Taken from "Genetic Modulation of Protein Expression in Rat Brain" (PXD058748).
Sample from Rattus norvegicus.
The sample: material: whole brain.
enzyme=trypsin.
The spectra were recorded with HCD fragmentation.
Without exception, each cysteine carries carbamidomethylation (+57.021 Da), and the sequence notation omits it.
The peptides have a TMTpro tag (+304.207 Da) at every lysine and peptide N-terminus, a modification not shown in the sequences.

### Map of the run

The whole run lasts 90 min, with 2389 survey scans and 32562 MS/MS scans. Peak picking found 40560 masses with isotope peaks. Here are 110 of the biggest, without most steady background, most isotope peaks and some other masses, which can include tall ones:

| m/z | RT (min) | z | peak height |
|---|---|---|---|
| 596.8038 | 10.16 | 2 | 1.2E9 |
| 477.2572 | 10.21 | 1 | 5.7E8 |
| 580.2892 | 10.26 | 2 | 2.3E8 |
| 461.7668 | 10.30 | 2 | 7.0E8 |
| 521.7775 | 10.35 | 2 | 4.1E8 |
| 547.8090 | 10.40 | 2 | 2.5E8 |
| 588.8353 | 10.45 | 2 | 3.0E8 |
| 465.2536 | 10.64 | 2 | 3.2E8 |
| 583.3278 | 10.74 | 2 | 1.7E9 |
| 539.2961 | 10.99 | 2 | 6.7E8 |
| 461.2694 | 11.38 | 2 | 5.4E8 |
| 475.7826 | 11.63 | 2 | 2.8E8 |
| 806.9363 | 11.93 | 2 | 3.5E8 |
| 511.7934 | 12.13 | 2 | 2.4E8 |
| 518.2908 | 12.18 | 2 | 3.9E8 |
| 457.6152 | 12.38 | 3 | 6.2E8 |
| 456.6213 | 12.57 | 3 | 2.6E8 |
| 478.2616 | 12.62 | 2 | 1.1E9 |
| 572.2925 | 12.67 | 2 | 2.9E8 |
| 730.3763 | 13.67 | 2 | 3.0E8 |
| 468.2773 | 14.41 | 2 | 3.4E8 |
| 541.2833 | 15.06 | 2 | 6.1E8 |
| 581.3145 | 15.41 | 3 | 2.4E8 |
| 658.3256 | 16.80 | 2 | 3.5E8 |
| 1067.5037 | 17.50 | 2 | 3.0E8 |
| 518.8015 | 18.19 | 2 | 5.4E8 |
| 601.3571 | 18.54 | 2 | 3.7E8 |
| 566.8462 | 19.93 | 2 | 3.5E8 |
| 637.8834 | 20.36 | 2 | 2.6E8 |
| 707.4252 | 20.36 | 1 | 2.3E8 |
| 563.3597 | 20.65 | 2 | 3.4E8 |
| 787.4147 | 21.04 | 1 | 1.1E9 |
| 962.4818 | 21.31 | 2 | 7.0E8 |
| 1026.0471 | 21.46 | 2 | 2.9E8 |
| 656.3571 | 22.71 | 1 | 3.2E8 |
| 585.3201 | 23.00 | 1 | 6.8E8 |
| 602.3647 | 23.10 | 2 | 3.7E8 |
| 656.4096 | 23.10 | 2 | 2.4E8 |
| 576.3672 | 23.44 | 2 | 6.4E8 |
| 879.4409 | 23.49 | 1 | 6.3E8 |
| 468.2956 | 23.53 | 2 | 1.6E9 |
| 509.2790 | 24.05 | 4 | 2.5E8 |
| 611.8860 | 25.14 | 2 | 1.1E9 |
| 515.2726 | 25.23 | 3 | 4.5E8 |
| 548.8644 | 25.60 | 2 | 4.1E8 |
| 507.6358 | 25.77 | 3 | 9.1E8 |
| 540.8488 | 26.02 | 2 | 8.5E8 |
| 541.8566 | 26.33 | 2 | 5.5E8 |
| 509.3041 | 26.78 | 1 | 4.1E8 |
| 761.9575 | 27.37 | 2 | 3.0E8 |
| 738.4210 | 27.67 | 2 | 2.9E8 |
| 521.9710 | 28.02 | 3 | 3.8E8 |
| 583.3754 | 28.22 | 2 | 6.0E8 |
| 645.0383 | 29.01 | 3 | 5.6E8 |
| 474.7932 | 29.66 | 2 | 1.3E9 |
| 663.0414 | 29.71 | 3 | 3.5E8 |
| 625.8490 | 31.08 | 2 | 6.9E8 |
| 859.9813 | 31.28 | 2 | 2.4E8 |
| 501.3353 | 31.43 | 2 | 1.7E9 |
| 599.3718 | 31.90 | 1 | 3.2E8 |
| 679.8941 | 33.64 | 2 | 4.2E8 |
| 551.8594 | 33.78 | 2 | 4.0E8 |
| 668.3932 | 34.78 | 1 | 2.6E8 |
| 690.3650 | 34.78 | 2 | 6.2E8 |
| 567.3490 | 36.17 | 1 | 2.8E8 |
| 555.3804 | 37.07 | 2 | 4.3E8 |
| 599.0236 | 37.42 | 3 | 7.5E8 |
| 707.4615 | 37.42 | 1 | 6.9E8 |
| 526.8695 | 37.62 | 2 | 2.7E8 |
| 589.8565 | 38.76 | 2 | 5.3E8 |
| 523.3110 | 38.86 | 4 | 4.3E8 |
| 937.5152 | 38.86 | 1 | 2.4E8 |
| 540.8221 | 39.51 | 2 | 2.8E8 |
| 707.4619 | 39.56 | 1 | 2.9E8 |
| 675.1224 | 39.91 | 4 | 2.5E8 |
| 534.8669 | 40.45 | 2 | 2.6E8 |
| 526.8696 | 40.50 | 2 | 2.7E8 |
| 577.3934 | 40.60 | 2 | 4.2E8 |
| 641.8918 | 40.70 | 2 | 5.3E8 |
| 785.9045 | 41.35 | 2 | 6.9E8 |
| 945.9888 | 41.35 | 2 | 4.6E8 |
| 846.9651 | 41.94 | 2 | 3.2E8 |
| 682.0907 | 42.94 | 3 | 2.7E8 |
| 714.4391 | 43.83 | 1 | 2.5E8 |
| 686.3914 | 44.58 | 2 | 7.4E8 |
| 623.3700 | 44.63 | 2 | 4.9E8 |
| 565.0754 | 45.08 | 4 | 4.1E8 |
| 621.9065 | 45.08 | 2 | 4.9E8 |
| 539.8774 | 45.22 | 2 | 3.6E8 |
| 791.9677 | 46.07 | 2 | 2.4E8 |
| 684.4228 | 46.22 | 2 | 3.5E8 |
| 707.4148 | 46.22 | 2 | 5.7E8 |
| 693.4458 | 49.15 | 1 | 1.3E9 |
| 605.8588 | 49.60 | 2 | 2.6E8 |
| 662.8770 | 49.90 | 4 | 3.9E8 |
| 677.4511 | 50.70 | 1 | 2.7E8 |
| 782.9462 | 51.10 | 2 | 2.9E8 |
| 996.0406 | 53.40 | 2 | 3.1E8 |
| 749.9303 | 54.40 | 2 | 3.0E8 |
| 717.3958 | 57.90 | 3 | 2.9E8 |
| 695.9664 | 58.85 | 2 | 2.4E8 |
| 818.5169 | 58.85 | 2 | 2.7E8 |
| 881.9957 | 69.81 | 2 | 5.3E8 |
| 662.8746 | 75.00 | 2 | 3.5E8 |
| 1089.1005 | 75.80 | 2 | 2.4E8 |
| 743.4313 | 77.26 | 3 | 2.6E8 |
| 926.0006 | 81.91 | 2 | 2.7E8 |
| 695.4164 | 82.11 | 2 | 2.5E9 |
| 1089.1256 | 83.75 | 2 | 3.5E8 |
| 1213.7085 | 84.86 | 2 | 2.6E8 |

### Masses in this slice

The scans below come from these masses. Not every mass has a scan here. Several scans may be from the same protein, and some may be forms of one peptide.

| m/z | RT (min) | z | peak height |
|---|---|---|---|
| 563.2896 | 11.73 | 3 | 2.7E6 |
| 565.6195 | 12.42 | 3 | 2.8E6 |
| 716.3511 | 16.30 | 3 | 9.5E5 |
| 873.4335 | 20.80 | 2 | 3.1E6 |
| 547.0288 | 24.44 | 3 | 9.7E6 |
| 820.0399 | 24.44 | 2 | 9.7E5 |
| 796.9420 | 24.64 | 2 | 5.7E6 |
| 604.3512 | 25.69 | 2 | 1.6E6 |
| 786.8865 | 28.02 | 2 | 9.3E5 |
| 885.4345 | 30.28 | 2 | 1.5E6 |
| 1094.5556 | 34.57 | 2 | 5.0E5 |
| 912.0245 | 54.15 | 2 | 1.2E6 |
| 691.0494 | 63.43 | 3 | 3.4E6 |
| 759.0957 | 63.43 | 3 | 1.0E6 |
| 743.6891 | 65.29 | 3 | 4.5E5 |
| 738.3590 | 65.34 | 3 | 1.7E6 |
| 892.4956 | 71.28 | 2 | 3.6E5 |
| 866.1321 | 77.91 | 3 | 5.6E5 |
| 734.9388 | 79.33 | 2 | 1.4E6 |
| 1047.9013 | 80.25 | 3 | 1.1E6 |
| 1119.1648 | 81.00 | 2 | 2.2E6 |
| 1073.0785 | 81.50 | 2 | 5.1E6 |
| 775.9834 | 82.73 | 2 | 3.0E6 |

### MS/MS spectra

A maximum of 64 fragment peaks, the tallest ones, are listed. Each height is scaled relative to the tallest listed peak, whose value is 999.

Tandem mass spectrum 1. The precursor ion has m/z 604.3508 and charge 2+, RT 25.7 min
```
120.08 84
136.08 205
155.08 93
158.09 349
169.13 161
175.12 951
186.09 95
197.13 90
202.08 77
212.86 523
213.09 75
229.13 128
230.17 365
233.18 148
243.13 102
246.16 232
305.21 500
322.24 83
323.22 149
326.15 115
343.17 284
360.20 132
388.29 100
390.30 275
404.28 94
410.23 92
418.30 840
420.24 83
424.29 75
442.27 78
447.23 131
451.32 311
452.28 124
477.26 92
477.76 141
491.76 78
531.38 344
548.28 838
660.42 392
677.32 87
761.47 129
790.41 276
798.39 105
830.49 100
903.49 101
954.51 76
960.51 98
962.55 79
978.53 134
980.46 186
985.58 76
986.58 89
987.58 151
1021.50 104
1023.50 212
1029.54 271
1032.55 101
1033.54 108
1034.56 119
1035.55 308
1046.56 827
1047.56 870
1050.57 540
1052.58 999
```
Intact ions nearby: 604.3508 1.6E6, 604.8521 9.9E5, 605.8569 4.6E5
Possible peptides: {"LLETSNAR": 0.99}
Peak assignments: y1-NH3 (158.09); y1 (175.12); y2-NH3 (229.13); y2 (246.16); whole tag (305.21); y3-NH3 (343.17); y3 (360.20); a1 (390.30); b1 (418.30); y4 (447.23); b2 (531.38); y5 (548.28); b3 (660.42); y6 (677.32); b4 (761.47); y7 (790.41); b5-H2O (830.49); b6 (962.55)

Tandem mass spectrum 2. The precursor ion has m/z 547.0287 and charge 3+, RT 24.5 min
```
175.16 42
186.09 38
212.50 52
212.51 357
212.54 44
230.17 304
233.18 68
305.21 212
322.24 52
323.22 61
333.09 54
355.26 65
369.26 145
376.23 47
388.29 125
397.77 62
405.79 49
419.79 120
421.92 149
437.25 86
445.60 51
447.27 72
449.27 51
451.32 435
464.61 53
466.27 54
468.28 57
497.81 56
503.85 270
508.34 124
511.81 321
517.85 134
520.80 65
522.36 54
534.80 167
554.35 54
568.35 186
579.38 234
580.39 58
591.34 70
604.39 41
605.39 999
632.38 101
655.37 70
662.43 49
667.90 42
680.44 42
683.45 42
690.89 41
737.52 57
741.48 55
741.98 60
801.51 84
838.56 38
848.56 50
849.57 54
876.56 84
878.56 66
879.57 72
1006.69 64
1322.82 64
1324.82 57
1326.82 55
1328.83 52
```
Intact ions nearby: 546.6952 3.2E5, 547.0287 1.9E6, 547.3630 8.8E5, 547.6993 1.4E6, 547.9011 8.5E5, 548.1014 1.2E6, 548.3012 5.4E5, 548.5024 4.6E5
Possible peptides: {"KTPVPGK": 0.90}
Peak assignments: whole tag (305.21); b1++ (369.26); b2++ (419.79); y1 (451.32); y2 (508.34); b4++ (517.85); y3 (605.39); b1 (737.52); y5 (801.51); b2 (838.56)

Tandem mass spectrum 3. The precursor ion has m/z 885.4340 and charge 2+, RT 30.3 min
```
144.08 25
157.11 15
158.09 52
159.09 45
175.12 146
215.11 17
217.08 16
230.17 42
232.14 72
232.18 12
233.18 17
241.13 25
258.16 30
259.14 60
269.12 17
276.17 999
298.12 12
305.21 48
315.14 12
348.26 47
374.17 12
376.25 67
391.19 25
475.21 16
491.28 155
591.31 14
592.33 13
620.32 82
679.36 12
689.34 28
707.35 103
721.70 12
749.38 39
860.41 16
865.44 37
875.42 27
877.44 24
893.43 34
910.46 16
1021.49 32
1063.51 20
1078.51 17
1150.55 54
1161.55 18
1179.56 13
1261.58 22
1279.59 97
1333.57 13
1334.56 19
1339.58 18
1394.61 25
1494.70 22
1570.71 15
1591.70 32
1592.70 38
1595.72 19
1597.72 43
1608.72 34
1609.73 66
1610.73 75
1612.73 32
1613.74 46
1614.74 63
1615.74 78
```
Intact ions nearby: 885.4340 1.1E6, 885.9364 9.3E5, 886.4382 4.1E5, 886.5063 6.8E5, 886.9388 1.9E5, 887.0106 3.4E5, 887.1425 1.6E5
Possible peptides: {"ADESWQGTVTDTR": 0.99}
Peak assignments: y1-H2O (157.11); y1-NH3 (158.09); immonium W (159.09); y1 (175.12); int(ES) (217.08); y2-H2O (258.16); y2-NH3 (259.14); y2 (276.17); whole tag (305.21); int(WQ) (315.14); a1 (348.26); y3-NH3 (374.17); b1 (376.25); y3 (391.19); y4-NH3 (475.21); b2 (491.28); y5 (591.31); a3 (592.33); b3 (620.32); a4 (679.36); b4-H2O (689.34); b4 (707.35); y7 (749.38); y8-NH3 (860.41); a5 (865.44); b5-H2O (875.42); y8 (877.44); b5 (893.43); b6 (1021.49); y9 (1063.51); b7 (1078.51); y10 (1150.55); b8-H2O (1161.55); b8 (1179.56); y11-H2O (1261.58); y11 (1279.59); y12 (1394.61); b11 (1494.70)

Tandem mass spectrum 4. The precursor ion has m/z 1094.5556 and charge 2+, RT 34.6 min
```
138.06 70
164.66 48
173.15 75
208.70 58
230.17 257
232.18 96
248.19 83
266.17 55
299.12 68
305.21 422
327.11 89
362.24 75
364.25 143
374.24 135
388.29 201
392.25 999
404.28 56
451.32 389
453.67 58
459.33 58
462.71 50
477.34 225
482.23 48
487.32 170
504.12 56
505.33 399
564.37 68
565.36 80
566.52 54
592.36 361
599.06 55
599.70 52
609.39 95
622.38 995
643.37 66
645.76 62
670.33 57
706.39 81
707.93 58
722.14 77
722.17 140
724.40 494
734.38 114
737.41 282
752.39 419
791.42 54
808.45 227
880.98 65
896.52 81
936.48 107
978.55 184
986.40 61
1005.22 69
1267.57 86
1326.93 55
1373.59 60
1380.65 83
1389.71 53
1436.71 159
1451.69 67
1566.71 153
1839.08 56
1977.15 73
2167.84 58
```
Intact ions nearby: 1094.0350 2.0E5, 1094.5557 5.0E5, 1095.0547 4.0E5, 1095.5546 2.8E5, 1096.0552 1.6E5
Possible peptides: {"SISCPSCNGLADGNK": 0.99}
Peak assignments: whole tag (305.21); a1 (364.25); b1 (392.25); y1 (451.32); a2 (477.34); b2-H2O (487.32); b2 (505.33); a3 (564.37); y2 (565.36); b3 (592.36); y3 (622.38); y10++ (670.33); a4 (724.40); b4-H2O (734.38); y4 (737.41); b4 (752.39); y5-NH3 (791.42); y5 (808.45); b6 (936.48); y7 (978.55); b9 (1267.57); b10 (1380.65); y11 (1436.71); b11 (1451.69); b12 (1566.71)

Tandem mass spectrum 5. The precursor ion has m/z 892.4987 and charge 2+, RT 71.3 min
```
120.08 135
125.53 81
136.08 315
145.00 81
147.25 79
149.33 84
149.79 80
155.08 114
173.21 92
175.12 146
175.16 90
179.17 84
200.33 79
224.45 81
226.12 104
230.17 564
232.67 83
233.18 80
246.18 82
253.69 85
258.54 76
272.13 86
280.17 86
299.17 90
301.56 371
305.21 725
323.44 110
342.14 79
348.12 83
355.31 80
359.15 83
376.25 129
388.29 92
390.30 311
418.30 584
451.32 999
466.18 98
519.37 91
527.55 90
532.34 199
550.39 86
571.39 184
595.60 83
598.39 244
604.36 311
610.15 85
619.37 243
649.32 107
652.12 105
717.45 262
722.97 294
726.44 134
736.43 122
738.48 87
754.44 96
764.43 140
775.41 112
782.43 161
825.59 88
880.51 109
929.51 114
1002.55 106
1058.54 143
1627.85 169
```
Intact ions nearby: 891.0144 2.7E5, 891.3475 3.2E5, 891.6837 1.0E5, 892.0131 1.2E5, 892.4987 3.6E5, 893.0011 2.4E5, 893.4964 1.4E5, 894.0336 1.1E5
Possible peptides: {"LNSYFEQFK": 0.99}
Peak assignments: immonium F (120.08); immonium Y (136.08); whole tag (305.21); a1 (390.30); b1 (418.30); y1 (451.32); b2 (532.34); y2 (598.39); b3 (619.37); y3 (726.44); a4 (754.44); b4-H2O (764.43); b4 (782.43); b5 (929.51); y5 (1002.55); b6 (1058.54)

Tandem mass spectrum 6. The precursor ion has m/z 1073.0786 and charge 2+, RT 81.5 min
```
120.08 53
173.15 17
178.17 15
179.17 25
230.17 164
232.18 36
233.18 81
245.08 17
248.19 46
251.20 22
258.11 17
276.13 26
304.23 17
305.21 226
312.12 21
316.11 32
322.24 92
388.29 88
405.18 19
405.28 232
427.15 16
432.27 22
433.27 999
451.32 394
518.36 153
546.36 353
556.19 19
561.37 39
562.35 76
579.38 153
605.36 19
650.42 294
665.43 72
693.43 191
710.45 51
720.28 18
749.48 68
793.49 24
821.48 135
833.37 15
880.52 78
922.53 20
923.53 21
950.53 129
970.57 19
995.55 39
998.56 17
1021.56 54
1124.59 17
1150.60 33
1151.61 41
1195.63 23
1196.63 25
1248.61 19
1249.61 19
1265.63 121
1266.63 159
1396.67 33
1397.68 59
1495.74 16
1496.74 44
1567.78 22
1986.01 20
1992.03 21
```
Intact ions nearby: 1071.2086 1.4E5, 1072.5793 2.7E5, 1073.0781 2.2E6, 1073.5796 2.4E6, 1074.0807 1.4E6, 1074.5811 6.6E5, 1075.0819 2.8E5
Possible peptides: {"QIFQEAEDMVAQK": 0.99}
Peak assignments: immonium F (120.08); int(ED) (245.08); int(QE) (258.11); int(FQ) (276.13); whole tag (305.21); int(AED) (316.11); int(FQE) (405.18); a1 (405.28); b1 (433.27); y1 (451.32); a2 (518.36); b2 (546.36); y2-H2O (561.37); y2-NH3 (562.35); y2 (579.38); y3 (650.42); a3 (665.43); b3 (693.43); y4 (749.48); a4 (793.49); b4 (821.48); y5 (880.52); a5 (922.53); a5 13C (923.53); b5 (950.53); y6 (995.55); b6 (1021.56); y7 (1124.59); b7 (1150.60); b7 13C (1151.61); y8 (1195.63); y8 13C (1196.63); b8-NH3 (1248.61); b8-NH3 13C (1249.61); b8 (1265.63); b8 13C (1266.63); b9 (1396.67); b10 (1495.74)

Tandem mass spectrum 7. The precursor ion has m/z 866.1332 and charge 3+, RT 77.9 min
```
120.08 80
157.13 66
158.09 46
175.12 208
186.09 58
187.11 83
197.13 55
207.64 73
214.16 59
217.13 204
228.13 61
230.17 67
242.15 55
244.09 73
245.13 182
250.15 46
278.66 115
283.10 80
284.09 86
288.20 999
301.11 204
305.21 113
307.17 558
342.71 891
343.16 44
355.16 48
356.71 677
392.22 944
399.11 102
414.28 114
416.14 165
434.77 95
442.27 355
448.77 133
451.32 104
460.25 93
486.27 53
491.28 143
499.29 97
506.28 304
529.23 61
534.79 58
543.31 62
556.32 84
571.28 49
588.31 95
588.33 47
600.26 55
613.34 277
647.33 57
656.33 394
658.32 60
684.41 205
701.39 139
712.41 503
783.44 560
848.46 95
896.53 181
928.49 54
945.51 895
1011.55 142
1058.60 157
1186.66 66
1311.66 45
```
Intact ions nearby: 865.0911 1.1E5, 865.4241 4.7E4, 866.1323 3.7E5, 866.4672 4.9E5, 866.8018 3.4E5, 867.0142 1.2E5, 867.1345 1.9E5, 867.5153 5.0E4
Possible peptides: {"HGGGVAIDGQDVQIPFLQGDLR": 0.99}
Peak assignments: immonium F (120.08); y1-NH3 (158.09); y1 (175.12); int(GQ) (186.09); int(QI-CO) (214.16); int(PF-CO) (217.13); int(VQ) (228.13); int(QI) (242.15); int(QD) (244.09); int(PF) (245.13); b2++ (250.15); b3++ (278.66); y2 (288.20); int(DGQ) (301.11); whole tag (305.21); b4++ (307.17); int(QDV) (343.16); b5++ (356.71); b6++ (392.22); a1 (414.28); int(DGQD) (416.14); b1 (442.27); b7++ (448.77); y4 (460.25); int(QIPF) (486.27); b2 (499.29); b8++ (506.28); b9++ (534.79); b3 (556.32); y5-NH3 (571.28); y5 (588.31); b4 (613.34); b11-H2O++ (647.33); b11++ (656.33); int(PFLQGD) (658.32); a5 (684.41); y6 (701.39); b5 (712.41); b6 (783.44); y7 (848.46); b7 (896.53); y8-NH3 (928.49); y8 (945.51); b8 (1011.55); y9 (1058.60); y10 (1186.66); b11 (1311.66)

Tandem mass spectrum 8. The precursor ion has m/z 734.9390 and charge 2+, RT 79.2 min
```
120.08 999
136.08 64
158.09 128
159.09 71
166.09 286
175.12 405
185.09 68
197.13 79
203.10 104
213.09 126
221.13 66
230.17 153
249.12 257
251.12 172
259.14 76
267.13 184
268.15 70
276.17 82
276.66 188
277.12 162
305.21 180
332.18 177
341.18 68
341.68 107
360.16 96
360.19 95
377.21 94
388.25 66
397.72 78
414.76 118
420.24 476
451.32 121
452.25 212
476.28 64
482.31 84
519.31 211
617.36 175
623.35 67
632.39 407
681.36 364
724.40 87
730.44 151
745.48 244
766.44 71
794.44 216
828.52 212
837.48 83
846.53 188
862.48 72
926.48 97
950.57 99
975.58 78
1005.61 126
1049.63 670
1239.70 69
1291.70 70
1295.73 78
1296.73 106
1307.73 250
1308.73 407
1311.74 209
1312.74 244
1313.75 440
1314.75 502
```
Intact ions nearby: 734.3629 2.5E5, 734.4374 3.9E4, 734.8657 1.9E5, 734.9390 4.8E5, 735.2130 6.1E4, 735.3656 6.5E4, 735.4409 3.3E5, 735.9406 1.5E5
Possible peptides: {"DVLLTFVTTR": 0.99}
Peak assignments: immonium F (120.08); y1-NH3 (158.09); y1 (175.12); int(TT-H2O) (185.09); int(TT) (203.10); int(TF-CO) (221.13); int(TF) (249.12); y2-NH3 (259.14); y2 (276.17); whole tag (305.21); y3-NH3 (360.19); y3 (377.21); b1 (420.24); y4 (476.28); b2 (519.31); y5 (623.35); b3 (632.39); y6 (724.40); b4 (745.48); b5-H2O (828.52); y7 (837.48); b5 (846.53); y8 (950.57); b6-H2O (975.58); y9 (1049.63)

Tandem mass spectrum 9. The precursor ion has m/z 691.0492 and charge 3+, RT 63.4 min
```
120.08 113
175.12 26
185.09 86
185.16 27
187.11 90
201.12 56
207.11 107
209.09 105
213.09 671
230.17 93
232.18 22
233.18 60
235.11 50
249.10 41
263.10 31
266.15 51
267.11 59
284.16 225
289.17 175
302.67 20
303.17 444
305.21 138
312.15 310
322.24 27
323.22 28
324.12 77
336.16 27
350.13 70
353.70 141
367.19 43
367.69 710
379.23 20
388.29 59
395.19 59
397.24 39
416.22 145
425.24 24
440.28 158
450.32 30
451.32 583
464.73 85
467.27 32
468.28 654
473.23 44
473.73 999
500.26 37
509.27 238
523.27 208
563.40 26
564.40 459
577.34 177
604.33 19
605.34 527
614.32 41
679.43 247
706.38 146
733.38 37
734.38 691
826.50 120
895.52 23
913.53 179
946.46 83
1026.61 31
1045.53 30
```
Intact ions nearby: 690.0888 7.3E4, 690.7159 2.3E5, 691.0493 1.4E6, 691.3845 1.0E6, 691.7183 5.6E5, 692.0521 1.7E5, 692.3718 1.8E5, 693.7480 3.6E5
Possible peptides: {"YHEPDVISFDLK": 0.99}
Peak assignments: immonium F (120.08); int(PD-CO) (185.09); int(IS) (201.12); int(SF-CO) (207.11); int(PD) (213.09); int(SF) (235.11); int(HE-H2O) (249.10); int(FD) (263.10); int(HE) (267.11); b2++ (303.17); whole tag (305.21); int(PDV) (312.15); int(SFD) (350.13); b3++ (367.69); b4++ (416.22); int(PDVI) (425.24); a1 (440.28); y1 (451.32); b5-H2O++ (464.73); b1 (468.28); b5++ (473.73); b6++ (523.27); y2 (564.40); a2 (577.34); b2 (605.34); b8-H2O++ (614.32); y3 (679.43); a3 (706.38); b3 (734.38); y4 (826.50); y5-H2O (895.52); y5 (913.53); b5 (946.46); y6 (1026.61); b6 (1045.53)

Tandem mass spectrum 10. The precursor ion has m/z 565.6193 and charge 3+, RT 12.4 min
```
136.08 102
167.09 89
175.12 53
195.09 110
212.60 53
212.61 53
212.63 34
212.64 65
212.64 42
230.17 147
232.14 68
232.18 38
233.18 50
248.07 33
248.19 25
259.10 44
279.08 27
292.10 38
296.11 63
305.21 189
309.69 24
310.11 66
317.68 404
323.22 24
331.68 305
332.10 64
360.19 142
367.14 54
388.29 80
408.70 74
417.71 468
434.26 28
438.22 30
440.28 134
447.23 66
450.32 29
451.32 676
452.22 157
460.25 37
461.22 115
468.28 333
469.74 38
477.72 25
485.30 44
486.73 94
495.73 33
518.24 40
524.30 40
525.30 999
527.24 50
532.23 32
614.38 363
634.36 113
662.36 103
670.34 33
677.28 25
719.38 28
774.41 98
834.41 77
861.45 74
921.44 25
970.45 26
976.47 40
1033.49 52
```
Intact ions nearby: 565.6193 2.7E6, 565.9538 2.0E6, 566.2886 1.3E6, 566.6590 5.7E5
Possible peptides: {"YGHGDSCYK": 0.99}
Peak assignments: immonium Y (136.08); int(GH-CO) (167.09); int(GH) (195.09); int(SC) (248.07); whole tag (305.21); int(HGD) (310.11); b3++ (331.68); b4++ (360.19); int(GHGD) (367.14); b5-H2O++ (408.70); b5++ (417.71); a1 (440.28); y1 (451.32); b6-H2O++ (452.22); b6++ (461.22); b1 (468.28); b2 (525.30); b7-H2O++ (532.23); y2 (614.38); a3 (634.36); b3 (662.36); b4 (719.38); y3 (774.41); b5 (834.41); y4 (861.45); b6 (921.44); y5 (976.47); y6 (1033.49)

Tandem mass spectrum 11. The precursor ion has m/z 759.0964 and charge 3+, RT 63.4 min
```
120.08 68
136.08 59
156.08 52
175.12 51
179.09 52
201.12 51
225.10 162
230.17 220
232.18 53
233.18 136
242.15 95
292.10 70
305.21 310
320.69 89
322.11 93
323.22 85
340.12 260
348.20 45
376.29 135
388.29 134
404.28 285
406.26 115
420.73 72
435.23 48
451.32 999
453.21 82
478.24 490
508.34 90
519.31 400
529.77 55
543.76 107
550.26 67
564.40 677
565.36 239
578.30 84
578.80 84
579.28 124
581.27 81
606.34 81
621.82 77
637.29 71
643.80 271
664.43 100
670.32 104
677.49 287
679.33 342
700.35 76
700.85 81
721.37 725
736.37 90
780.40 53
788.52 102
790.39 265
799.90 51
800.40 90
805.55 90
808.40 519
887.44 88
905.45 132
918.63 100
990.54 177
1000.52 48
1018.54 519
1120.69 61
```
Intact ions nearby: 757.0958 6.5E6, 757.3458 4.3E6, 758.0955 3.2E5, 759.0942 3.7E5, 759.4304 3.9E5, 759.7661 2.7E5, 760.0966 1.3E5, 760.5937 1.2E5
Possible peptides: {"VDSDSPLHSDLQILK": 0.99}
Peak assignments: int(HS) (225.10); int(LQ) (242.15); whole tag (305.21); int(HSD-H2O) (322.11); int(HSD) (340.12); int(PLH) (348.20); a1 (376.29); b1 (404.28); int(SPLH) (435.23); y1 (451.32); int(LHSD) (453.21); b2 (519.31); int(PLHSD) (550.26); y2 (564.40); b8++ (578.30); b8++ 13C (578.80); b3 (606.34); b9++ (621.82); b10-H2O++ (670.32); y3 (677.49); b10++ (679.33); b4 (721.37); a5 (780.40); y4-NH3 (788.52); b5-H2O (790.39); b12++ (799.90); b12++ 13C (800.40); y4 (805.55); b5 (808.40); b6-H2O (887.44); b6 (905.45); y5 (918.63); a7 (990.54); b7-H2O (1000.52); b7 (1018.54); y7 (1120.69)

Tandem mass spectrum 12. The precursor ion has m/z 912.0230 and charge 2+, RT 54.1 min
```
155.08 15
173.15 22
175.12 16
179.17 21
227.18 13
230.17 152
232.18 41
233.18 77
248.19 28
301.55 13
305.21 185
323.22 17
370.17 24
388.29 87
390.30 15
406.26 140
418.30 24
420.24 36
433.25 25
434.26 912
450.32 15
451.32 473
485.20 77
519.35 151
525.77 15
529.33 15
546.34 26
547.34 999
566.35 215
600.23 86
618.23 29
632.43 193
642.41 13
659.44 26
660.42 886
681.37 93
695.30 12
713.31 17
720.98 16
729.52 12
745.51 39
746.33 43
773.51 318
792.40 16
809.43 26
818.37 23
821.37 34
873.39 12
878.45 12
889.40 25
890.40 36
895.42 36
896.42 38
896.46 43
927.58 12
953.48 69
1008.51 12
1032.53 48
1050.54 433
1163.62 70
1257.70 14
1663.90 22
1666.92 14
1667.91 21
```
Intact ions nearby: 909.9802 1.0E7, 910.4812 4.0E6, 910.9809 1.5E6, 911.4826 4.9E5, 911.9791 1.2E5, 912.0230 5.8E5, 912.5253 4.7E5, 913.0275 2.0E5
Possible peptides: {"ELILPGSQDDK": 0.99}
Peak assignments: int(PG) (155.08); int(LI) (227.18); whole tag (305.21); int(PGSQ) (370.17); a1 (406.26); b1 (434.26); y1 (451.32); int(PGSQD) (485.20); a2 (519.35); y7++ (525.77); b2-H2O (529.33); b2 (547.34); y2 (566.35); int(PGSQDD) (600.23); a3 (632.43); b3-H2O (642.41); b3 (660.42); y3 (681.37); a4 (745.51); b4 (773.51); y4-NH3 (792.40); y4 (809.43); y5-H2O (878.45); y5 (896.46); b6 (927.58); y6 (953.48); y7-H2O (1032.53); y7 (1050.54); y8 (1163.62); b9 (1257.70)

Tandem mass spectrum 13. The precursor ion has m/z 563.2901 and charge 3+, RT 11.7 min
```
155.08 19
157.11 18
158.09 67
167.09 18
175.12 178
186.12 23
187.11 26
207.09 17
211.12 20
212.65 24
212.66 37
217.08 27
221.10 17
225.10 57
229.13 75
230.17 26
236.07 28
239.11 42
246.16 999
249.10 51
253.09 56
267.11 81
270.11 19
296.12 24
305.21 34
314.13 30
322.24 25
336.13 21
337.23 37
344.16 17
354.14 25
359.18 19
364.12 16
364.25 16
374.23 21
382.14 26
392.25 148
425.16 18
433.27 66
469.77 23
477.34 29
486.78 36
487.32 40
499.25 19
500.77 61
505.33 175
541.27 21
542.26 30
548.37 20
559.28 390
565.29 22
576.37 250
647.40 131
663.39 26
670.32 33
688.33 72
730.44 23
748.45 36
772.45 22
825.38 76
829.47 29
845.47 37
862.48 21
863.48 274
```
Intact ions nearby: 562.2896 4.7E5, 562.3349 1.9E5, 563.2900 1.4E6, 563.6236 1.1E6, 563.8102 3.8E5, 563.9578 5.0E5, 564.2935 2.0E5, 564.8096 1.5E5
Possible peptides: {"SIAATDHEPTDAR": 0.99}
Peak assignments: y1-H2O (157.11); y1-NH3 (158.09); y1 (175.12); int(TD) (217.08); int(DH-CO) (225.10); y2-NH3 (229.13); int(HE-CO) (239.11); y2 (246.16); int(HE-H2O) (249.10); int(DH) (253.09); int(HE) (267.11); int(PTD-H2O) (296.12); whole tag (305.21); int(PTD) (314.13); int(TDH-H2O) (336.13); y3-NH3 (344.16); int(TDH) (354.14); int(DHE-H2O) (364.12); a1 (364.25); int(DHE) (382.14); b1 (392.25); a2 (477.34); b2-H2O (487.32); b7++ (500.77); b2 (505.33); y5-H2O (541.27); y5-NH3 (542.26); a3 (548.37); y5 (559.28); b8++ (565.29); b3 (576.37); b4 (647.40); y6-H2O (670.32); y6 (688.33); b5-H2O (730.44); b5 (748.45); y7 (825.38); b6-H2O (845.47); b6 (863.48)

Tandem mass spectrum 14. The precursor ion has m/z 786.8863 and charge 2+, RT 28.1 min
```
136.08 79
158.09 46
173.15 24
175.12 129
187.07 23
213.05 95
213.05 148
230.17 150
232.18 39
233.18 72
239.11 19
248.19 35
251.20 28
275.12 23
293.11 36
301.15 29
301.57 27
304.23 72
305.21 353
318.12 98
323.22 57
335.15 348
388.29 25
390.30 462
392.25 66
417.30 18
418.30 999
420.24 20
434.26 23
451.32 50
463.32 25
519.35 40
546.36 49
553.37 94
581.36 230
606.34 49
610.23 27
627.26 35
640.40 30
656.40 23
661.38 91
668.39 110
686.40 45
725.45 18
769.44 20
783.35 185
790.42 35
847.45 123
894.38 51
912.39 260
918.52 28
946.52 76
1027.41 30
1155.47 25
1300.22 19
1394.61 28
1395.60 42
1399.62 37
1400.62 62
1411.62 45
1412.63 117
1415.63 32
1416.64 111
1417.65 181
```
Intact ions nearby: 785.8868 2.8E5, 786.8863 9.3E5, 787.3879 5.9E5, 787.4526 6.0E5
Possible peptides: {"LQDEGVYECR": 0.99}
Peak assignments: immonium Y (136.08); y1-NH3 (158.09); y1 (175.12); int(EG) (187.07); int(YE) (293.11); whole tag (305.21); y2-NH3 (318.12); y2 (335.15); a1 (390.30); b1 (418.30); b2 (546.36); y4-NH3 (610.23); y4 (627.26); b3 (661.38); y6 (783.35); b4 (790.42); b5 (847.45); y7-H2O (894.38); y7 (912.39); a6 (918.52); b6 (946.52); y8 (1027.41); y9 (1155.47)

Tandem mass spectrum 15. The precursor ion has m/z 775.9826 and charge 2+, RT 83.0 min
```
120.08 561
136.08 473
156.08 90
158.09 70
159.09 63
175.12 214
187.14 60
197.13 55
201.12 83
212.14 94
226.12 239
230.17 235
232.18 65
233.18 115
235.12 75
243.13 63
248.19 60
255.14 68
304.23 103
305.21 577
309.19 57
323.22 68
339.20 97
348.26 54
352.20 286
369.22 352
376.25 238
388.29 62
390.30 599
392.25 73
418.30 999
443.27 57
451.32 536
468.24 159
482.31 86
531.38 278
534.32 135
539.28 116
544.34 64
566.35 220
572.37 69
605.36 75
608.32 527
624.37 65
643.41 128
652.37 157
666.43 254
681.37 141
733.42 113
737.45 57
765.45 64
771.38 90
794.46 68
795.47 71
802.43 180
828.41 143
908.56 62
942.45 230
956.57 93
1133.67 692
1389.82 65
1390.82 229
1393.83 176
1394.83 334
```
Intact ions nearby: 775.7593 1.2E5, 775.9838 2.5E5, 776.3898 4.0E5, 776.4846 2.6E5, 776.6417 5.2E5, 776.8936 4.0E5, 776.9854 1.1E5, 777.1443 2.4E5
Possible peptides: {"LPQLEALLPPR": 0.99}
Peak assignments: y1-NH3 (158.09); y1 (175.12); y2-NH3 (255.14); whole tag (305.21); int(PQL) (339.20); y3-NH3 (352.20); y3 (369.22); a1 (390.30); b1 (418.30); int(PQLE) (468.24); y4 (482.31); int(PQLEA) (539.28); b3 (643.41); int(PQLEAL) (652.37); y6 (666.43); y7 (795.47); y8 (908.56); b6 (956.57); y10 (1133.67)

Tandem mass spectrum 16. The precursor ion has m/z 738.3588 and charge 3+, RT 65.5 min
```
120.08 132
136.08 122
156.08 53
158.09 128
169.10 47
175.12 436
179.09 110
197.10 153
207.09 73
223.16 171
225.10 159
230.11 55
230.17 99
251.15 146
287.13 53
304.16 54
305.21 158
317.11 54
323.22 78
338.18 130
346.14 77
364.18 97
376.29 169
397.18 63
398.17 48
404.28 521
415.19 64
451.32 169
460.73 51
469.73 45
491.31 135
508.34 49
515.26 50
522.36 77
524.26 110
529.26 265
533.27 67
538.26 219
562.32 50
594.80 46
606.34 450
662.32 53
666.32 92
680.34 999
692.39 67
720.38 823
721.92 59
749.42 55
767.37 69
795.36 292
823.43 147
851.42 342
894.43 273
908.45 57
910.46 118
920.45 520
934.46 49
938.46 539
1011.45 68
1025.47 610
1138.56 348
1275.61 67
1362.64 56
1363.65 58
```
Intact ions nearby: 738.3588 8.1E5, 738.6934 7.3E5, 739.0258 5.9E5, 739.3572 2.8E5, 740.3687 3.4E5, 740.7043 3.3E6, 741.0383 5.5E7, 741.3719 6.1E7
Possible peptides: {"VSDNMSHLMVDFTQER": 0.99}
Peak assignments: immonium F (120.08); y1-NH3 (158.09); y1 (175.12); int(SH-CO) (197.10); int(SH-H2O) (207.09); int(HL-CO) (223.16); int(SH) (225.10); int(TQ) (230.11); int(HL) (251.15); y2-NH3 (287.13); y2 (304.16); whole tag (305.21); int(SDN) (317.11); int(SHL) (338.18); int(MVD) (346.14); a1 (376.29); b1 (404.28); y3-NH3 (415.19); b2 (491.31); y4-H2O (515.26); b7-H2O++ (529.26); y4 (533.27); b7++ (538.26); b8++ (594.80); b3 (606.34); y5-H2O (662.32); y5 (680.34); a4 (692.39); b4 (720.38); b11++ (767.37); y6 (795.36); a5 (823.43); b5 (851.42); y7 (894.43); a6 (910.46); b6-H2O (920.45); b6 (938.46); y8 (1025.47); y9 (1138.56); y10 (1275.61); y11 (1362.64); y11 13C (1363.65)

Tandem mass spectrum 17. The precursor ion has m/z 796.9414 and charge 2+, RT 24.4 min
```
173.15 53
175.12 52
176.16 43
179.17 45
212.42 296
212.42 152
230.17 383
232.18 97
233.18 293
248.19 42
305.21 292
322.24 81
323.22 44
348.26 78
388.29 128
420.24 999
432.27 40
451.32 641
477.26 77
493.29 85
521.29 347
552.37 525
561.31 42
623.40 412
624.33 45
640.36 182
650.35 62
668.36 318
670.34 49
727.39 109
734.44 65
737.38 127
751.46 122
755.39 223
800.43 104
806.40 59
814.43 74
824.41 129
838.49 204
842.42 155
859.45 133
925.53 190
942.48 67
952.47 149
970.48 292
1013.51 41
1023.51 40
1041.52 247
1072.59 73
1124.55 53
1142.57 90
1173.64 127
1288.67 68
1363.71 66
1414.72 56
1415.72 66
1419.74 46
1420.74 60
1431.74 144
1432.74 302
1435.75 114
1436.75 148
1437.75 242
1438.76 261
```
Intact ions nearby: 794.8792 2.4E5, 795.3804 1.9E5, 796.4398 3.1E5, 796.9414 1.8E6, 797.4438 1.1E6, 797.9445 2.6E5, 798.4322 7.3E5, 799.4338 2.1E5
Possible peptides: {"DTFSSQATK": 0.99}
Peak assignments: whole tag (305.21); b1 (420.24); y1 (451.32); a2 (493.29); b2 (521.29); y2 (552.37); y3 (623.40); a3 (640.36); b3-H2O (650.35); b3 (668.36); a4 (727.39); y4-NH3 (734.44); b4-H2O (737.38); y4 (751.46); b4 (755.39); a5 (814.43); b5-H2O (824.41); y5 (838.49); b5 (842.42); y6 (925.53); a6 (942.48); b6-H2O (952.47); b6 (970.48); b7-H2O (1023.51); b7 (1041.52); y7 (1072.59); b8-H2O (1124.55); b8 (1142.57); y8 (1173.64)

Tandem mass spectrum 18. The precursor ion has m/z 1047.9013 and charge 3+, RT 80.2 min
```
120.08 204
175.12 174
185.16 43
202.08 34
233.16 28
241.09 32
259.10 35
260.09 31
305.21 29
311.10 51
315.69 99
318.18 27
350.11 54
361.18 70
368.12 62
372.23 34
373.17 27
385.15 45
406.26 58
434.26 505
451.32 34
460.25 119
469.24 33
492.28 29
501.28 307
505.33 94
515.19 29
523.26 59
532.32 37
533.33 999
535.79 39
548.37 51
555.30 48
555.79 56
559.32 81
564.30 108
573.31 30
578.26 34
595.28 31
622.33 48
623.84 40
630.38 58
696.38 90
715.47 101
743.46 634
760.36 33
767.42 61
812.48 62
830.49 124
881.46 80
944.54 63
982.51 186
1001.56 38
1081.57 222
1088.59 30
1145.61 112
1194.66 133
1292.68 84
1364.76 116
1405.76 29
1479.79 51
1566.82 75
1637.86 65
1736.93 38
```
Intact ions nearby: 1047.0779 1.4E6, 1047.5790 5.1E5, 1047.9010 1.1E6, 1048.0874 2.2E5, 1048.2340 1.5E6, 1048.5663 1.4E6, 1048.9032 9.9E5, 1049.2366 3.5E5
Possible peptides: {"EVPISNGSGFIVASDGLIVTNAHVVADR": 0.99}
Peak assignments: immonium F (120.08); y1 (175.12); int(SN) (202.08); int(SNG-H2O) (241.09); int(SNG) (259.10); int(SDG) (260.09); whole tag (305.21); int(GFI) (318.18); y3 (361.18); int(VASD) (373.17); a1 (406.26); b1 (434.26); y4 (460.25); int(PISNG) (469.24); a2 (505.33); b2 (533.33); y5 (559.32); b3 (630.38); y6 (696.38); a4 (715.47); b4 (743.46); y7 (767.42); b5-H2O (812.48); b5 (830.49); y8 (881.46); b6 (944.54); y9 (982.51); b7 (1001.56); y10 (1081.57); b8 (1088.59); b9 (1145.61); y11 (1194.66); b10 (1292.68); y13 (1364.76); b11 (1405.76); y14 (1479.79); y15 (1566.82); y16 (1637.86); y17 (1736.93)

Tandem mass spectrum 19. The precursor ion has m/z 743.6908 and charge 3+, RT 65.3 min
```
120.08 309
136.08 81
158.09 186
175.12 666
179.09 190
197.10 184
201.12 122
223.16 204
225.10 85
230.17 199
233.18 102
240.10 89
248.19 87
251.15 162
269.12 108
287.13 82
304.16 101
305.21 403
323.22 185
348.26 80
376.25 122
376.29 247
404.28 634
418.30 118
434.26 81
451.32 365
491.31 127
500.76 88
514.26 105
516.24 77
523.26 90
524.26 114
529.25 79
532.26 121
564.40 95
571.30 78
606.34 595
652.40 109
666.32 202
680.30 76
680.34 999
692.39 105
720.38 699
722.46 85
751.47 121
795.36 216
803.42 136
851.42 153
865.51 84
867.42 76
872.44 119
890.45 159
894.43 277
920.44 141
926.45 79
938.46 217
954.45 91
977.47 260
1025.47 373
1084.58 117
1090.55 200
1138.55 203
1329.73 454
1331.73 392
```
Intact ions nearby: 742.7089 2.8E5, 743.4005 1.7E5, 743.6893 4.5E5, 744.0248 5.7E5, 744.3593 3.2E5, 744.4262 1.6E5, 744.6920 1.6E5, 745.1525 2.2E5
Relative to scan 16, the neutral mass is about 16.00 Da heavier. Shared peaks include scan 16's b4, y1, y2, y5, y6, y7, y8 and y9. Moved by the same mass: that scan's b5 to 867.42, b6 to 954.45.
Possible peptides: {"VSDNM[Oxidation]SHLMVDFTQER": 0.90, "VSDNMSH[Oxidation]LMVDFTQER": 0.10}
Peak assignments under the best match: immonium F (120.08); y1-NH3 (158.09); y1 (175.12); int(SH-CO) (197.10); int(HL-CO) (223.16); int(SH) (225.10); int(HL) (251.15); y2-NH3 (287.13); y2 (304.16); whole tag (305.21); a1 (376.29); b1 (404.28); b2 (491.31); y4-NH3 (516.24); b3 (606.34); y5 (680.34); a4 (692.39); b4 (720.38); y6 (795.36); b5-CH4SO (803.42); b5 (867.42); b6-CH4SO (890.45); y7 (894.43); a6 (926.45); b6 (954.45); y8 (1025.47); y9 (1138.55)

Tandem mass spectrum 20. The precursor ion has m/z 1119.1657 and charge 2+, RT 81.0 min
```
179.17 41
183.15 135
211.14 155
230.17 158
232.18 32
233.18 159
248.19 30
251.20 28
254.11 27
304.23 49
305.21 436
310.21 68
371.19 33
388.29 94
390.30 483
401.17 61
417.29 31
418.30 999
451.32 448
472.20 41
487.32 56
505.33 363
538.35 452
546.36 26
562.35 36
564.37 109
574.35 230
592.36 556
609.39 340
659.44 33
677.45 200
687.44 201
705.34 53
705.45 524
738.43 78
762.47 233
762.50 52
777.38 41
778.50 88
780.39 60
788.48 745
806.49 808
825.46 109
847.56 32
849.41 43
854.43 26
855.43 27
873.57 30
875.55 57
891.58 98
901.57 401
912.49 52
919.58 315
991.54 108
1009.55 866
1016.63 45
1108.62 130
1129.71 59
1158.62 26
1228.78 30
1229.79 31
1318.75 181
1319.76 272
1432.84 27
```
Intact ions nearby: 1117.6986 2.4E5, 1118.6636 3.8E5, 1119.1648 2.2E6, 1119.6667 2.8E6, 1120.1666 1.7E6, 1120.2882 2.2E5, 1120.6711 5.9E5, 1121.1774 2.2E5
Possible peptides: {"ISSLTLPIVPSSEASK": 0.99}
Peak assignments: int(LP-CO) (183.15); int(LP) (211.14); whole tag (305.21); int(PIV) (310.21); int(VPSS) (371.19); a1 (390.30); int(PSSE) (401.17); b1 (418.30); y1 (451.32); int(PSSEA) (472.20); b2-H2O (487.32); b2 (505.33); y2 (538.35); a3 (564.37); b3-H2O (574.35); b3 (592.36); y3 (609.39); a4 (677.45); b4-H2O (687.44); b4 (705.45); y4 (738.43); a5 (778.50); b5-H2O (788.48); b5 (806.49); y5 (825.46); a6 (891.58); b6-H2O (901.57); y6 (912.49); b6 (919.58); y7-H2O (991.54); y7 (1009.55); b7 (1016.63); y8 (1108.62); b8 (1129.71); b9 (1228.78); b9 13C (1229.79); y10 (1318.75); y10 13C (1319.76)

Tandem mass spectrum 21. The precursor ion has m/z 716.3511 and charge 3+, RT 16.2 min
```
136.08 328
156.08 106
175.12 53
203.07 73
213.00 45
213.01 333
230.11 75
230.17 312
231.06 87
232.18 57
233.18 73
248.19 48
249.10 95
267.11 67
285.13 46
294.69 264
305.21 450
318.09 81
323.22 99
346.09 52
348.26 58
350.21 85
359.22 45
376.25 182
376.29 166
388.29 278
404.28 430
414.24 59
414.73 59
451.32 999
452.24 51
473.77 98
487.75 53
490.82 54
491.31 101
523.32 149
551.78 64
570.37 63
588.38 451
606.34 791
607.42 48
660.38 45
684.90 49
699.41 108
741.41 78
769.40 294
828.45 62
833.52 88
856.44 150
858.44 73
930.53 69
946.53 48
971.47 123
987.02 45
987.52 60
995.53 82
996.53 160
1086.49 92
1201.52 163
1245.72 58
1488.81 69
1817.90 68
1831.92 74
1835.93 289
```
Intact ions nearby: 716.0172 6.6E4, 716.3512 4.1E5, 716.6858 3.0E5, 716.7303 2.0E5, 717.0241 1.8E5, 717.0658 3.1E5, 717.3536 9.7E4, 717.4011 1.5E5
Possible peptides: {"VSDYSDDDTQEHK": 0.99}
Peak assignments: immonium Y (136.08); int(SD) (203.07); int(TQ) (230.11); int(DD) (231.06); int(EH-H2O) (249.10); int(EH) (267.11); y2++ (294.69); whole tag (305.21); int(SDD) (318.09); int(DDD) (346.09); y3-H2O++ (350.21); y3++ (359.22); a1 (376.29); b1 (404.28); y4-H2O++ (414.24); y4-NH3++ (414.73); y1 (451.32); y5++ (473.77); b2 (491.31); y2-H2O (570.37); y2 (588.38); b3 (606.34); y3-H2O (699.41); a4 (741.41); b4 (769.40); y4-NH3 (828.45); b5 (856.44); y5 (946.53); b6 (971.47); b7 (1086.49); b8 (1201.52)

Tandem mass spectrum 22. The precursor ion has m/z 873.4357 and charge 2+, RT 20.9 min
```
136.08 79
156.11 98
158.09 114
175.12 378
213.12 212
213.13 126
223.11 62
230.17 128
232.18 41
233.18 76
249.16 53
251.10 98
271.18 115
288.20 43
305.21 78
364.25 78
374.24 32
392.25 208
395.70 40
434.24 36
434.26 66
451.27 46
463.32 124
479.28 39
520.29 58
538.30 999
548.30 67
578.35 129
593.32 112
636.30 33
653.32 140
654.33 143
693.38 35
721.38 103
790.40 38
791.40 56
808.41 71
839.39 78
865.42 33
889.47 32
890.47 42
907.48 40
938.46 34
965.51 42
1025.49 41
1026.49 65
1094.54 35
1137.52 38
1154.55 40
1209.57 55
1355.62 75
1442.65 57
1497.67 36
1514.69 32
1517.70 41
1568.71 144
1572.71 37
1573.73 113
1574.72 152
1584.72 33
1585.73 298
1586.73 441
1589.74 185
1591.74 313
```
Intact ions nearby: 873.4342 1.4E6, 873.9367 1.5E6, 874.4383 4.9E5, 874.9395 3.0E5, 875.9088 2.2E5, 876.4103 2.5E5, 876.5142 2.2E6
Possible peptides: {"SSNQSVGEDSYLR": 0.99}
Peak assignments: immonium Y (136.08); y1-NH3 (158.09); y1 (175.12); int(SY-CO) (223.11); int(SY) (251.10); y2-NH3 (271.18); y2 (288.20); whole tag (305.21); a1 (364.25); b1 (392.25); y3-NH3 (434.24); y3 (451.27); b2 (479.28); y4-H2O (520.29); y4 (538.30); b3 (593.32); y5-NH3 (636.30); y5 (653.32); a4 (693.38); b4 (721.38); b5-H2O (790.40); b5 (808.41); y7 (839.39); b6-H2O (889.47); b6 (907.48); y8 (938.46); y9 (1025.49)

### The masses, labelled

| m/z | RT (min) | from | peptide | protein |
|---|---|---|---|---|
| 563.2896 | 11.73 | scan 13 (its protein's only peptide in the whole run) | SIAATDHEPTDAR | Enpep (rests on one peptide) |
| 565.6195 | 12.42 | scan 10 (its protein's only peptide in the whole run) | YGHGDSCYK | Coa7 (rests on one peptide) |
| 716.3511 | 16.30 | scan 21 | VSDYSDDDTQEHK | Vstm2b |
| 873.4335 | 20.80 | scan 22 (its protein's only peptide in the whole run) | SSNQSVGEDSYLR | Sugp2 (rests on one peptide) |
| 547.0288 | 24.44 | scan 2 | KTPVPGK | Rap1b |
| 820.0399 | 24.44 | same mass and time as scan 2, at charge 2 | KTPVPGK | Rap1b |
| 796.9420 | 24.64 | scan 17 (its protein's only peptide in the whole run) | DTFSSQATK | Wdr91 (rests on one peptide) |
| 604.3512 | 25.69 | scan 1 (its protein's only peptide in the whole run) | LLETSNAR | Grm4 (rests on one peptide) |
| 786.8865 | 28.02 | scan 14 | LQDEGVYECR | Vstm2b |
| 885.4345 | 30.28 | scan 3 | ADESWQGTVTDTR | Clstn3 |
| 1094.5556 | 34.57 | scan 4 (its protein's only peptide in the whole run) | SISCPSCNGLADGNK | Tenm4 (rests on one peptide) |
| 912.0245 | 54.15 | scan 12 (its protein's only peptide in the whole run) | ELILPGSQDDK | Panx2 (rests on one peptide) |
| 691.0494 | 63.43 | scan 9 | YHEPDVISFDLK | Cntnap4 |
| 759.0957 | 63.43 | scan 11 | VDSDSPLHSDLQILK | Ube2q2 |
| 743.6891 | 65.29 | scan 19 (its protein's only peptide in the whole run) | VSDNM[Oxidation]SHLMVDFTQER (site uncertain) | Fsd1 (rests on one peptide) |
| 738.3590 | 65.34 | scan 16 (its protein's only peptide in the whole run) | VSDNMSHLMVDFTQER | Fsd1 (rests on one peptide) |
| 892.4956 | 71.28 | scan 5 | LNSYFEQFK | Inpp4a |
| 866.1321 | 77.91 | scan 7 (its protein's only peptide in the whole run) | HGGGVAIDGQDVQIPFLQGDLR | Vwf (rests on one peptide) |
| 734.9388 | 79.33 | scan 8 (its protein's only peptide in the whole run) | DVLLTFVTTR | Fam234b (rests on one peptide) |
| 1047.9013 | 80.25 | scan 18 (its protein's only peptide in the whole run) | EVPISNGSGFIVASDGLIVTNAHVVADR | Htra2 (rests on one peptide) |
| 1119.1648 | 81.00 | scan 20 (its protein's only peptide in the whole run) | ISSLTLPIVPSSEASK | Gabra6 (rests on one peptide) |
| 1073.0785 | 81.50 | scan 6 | QIFQEAEDMVAQK | Spectrin beta chain (A6HCB4) |
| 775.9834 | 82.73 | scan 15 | LPQLEALLPPR | Dnaja4 |

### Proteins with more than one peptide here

- Scans 14 and 21: 2 peptides of V-set and transmembrane domain-containing protein 2B (Vstm2b, D4A3Q0). These scans cover residues 119-141 of its 286 residues.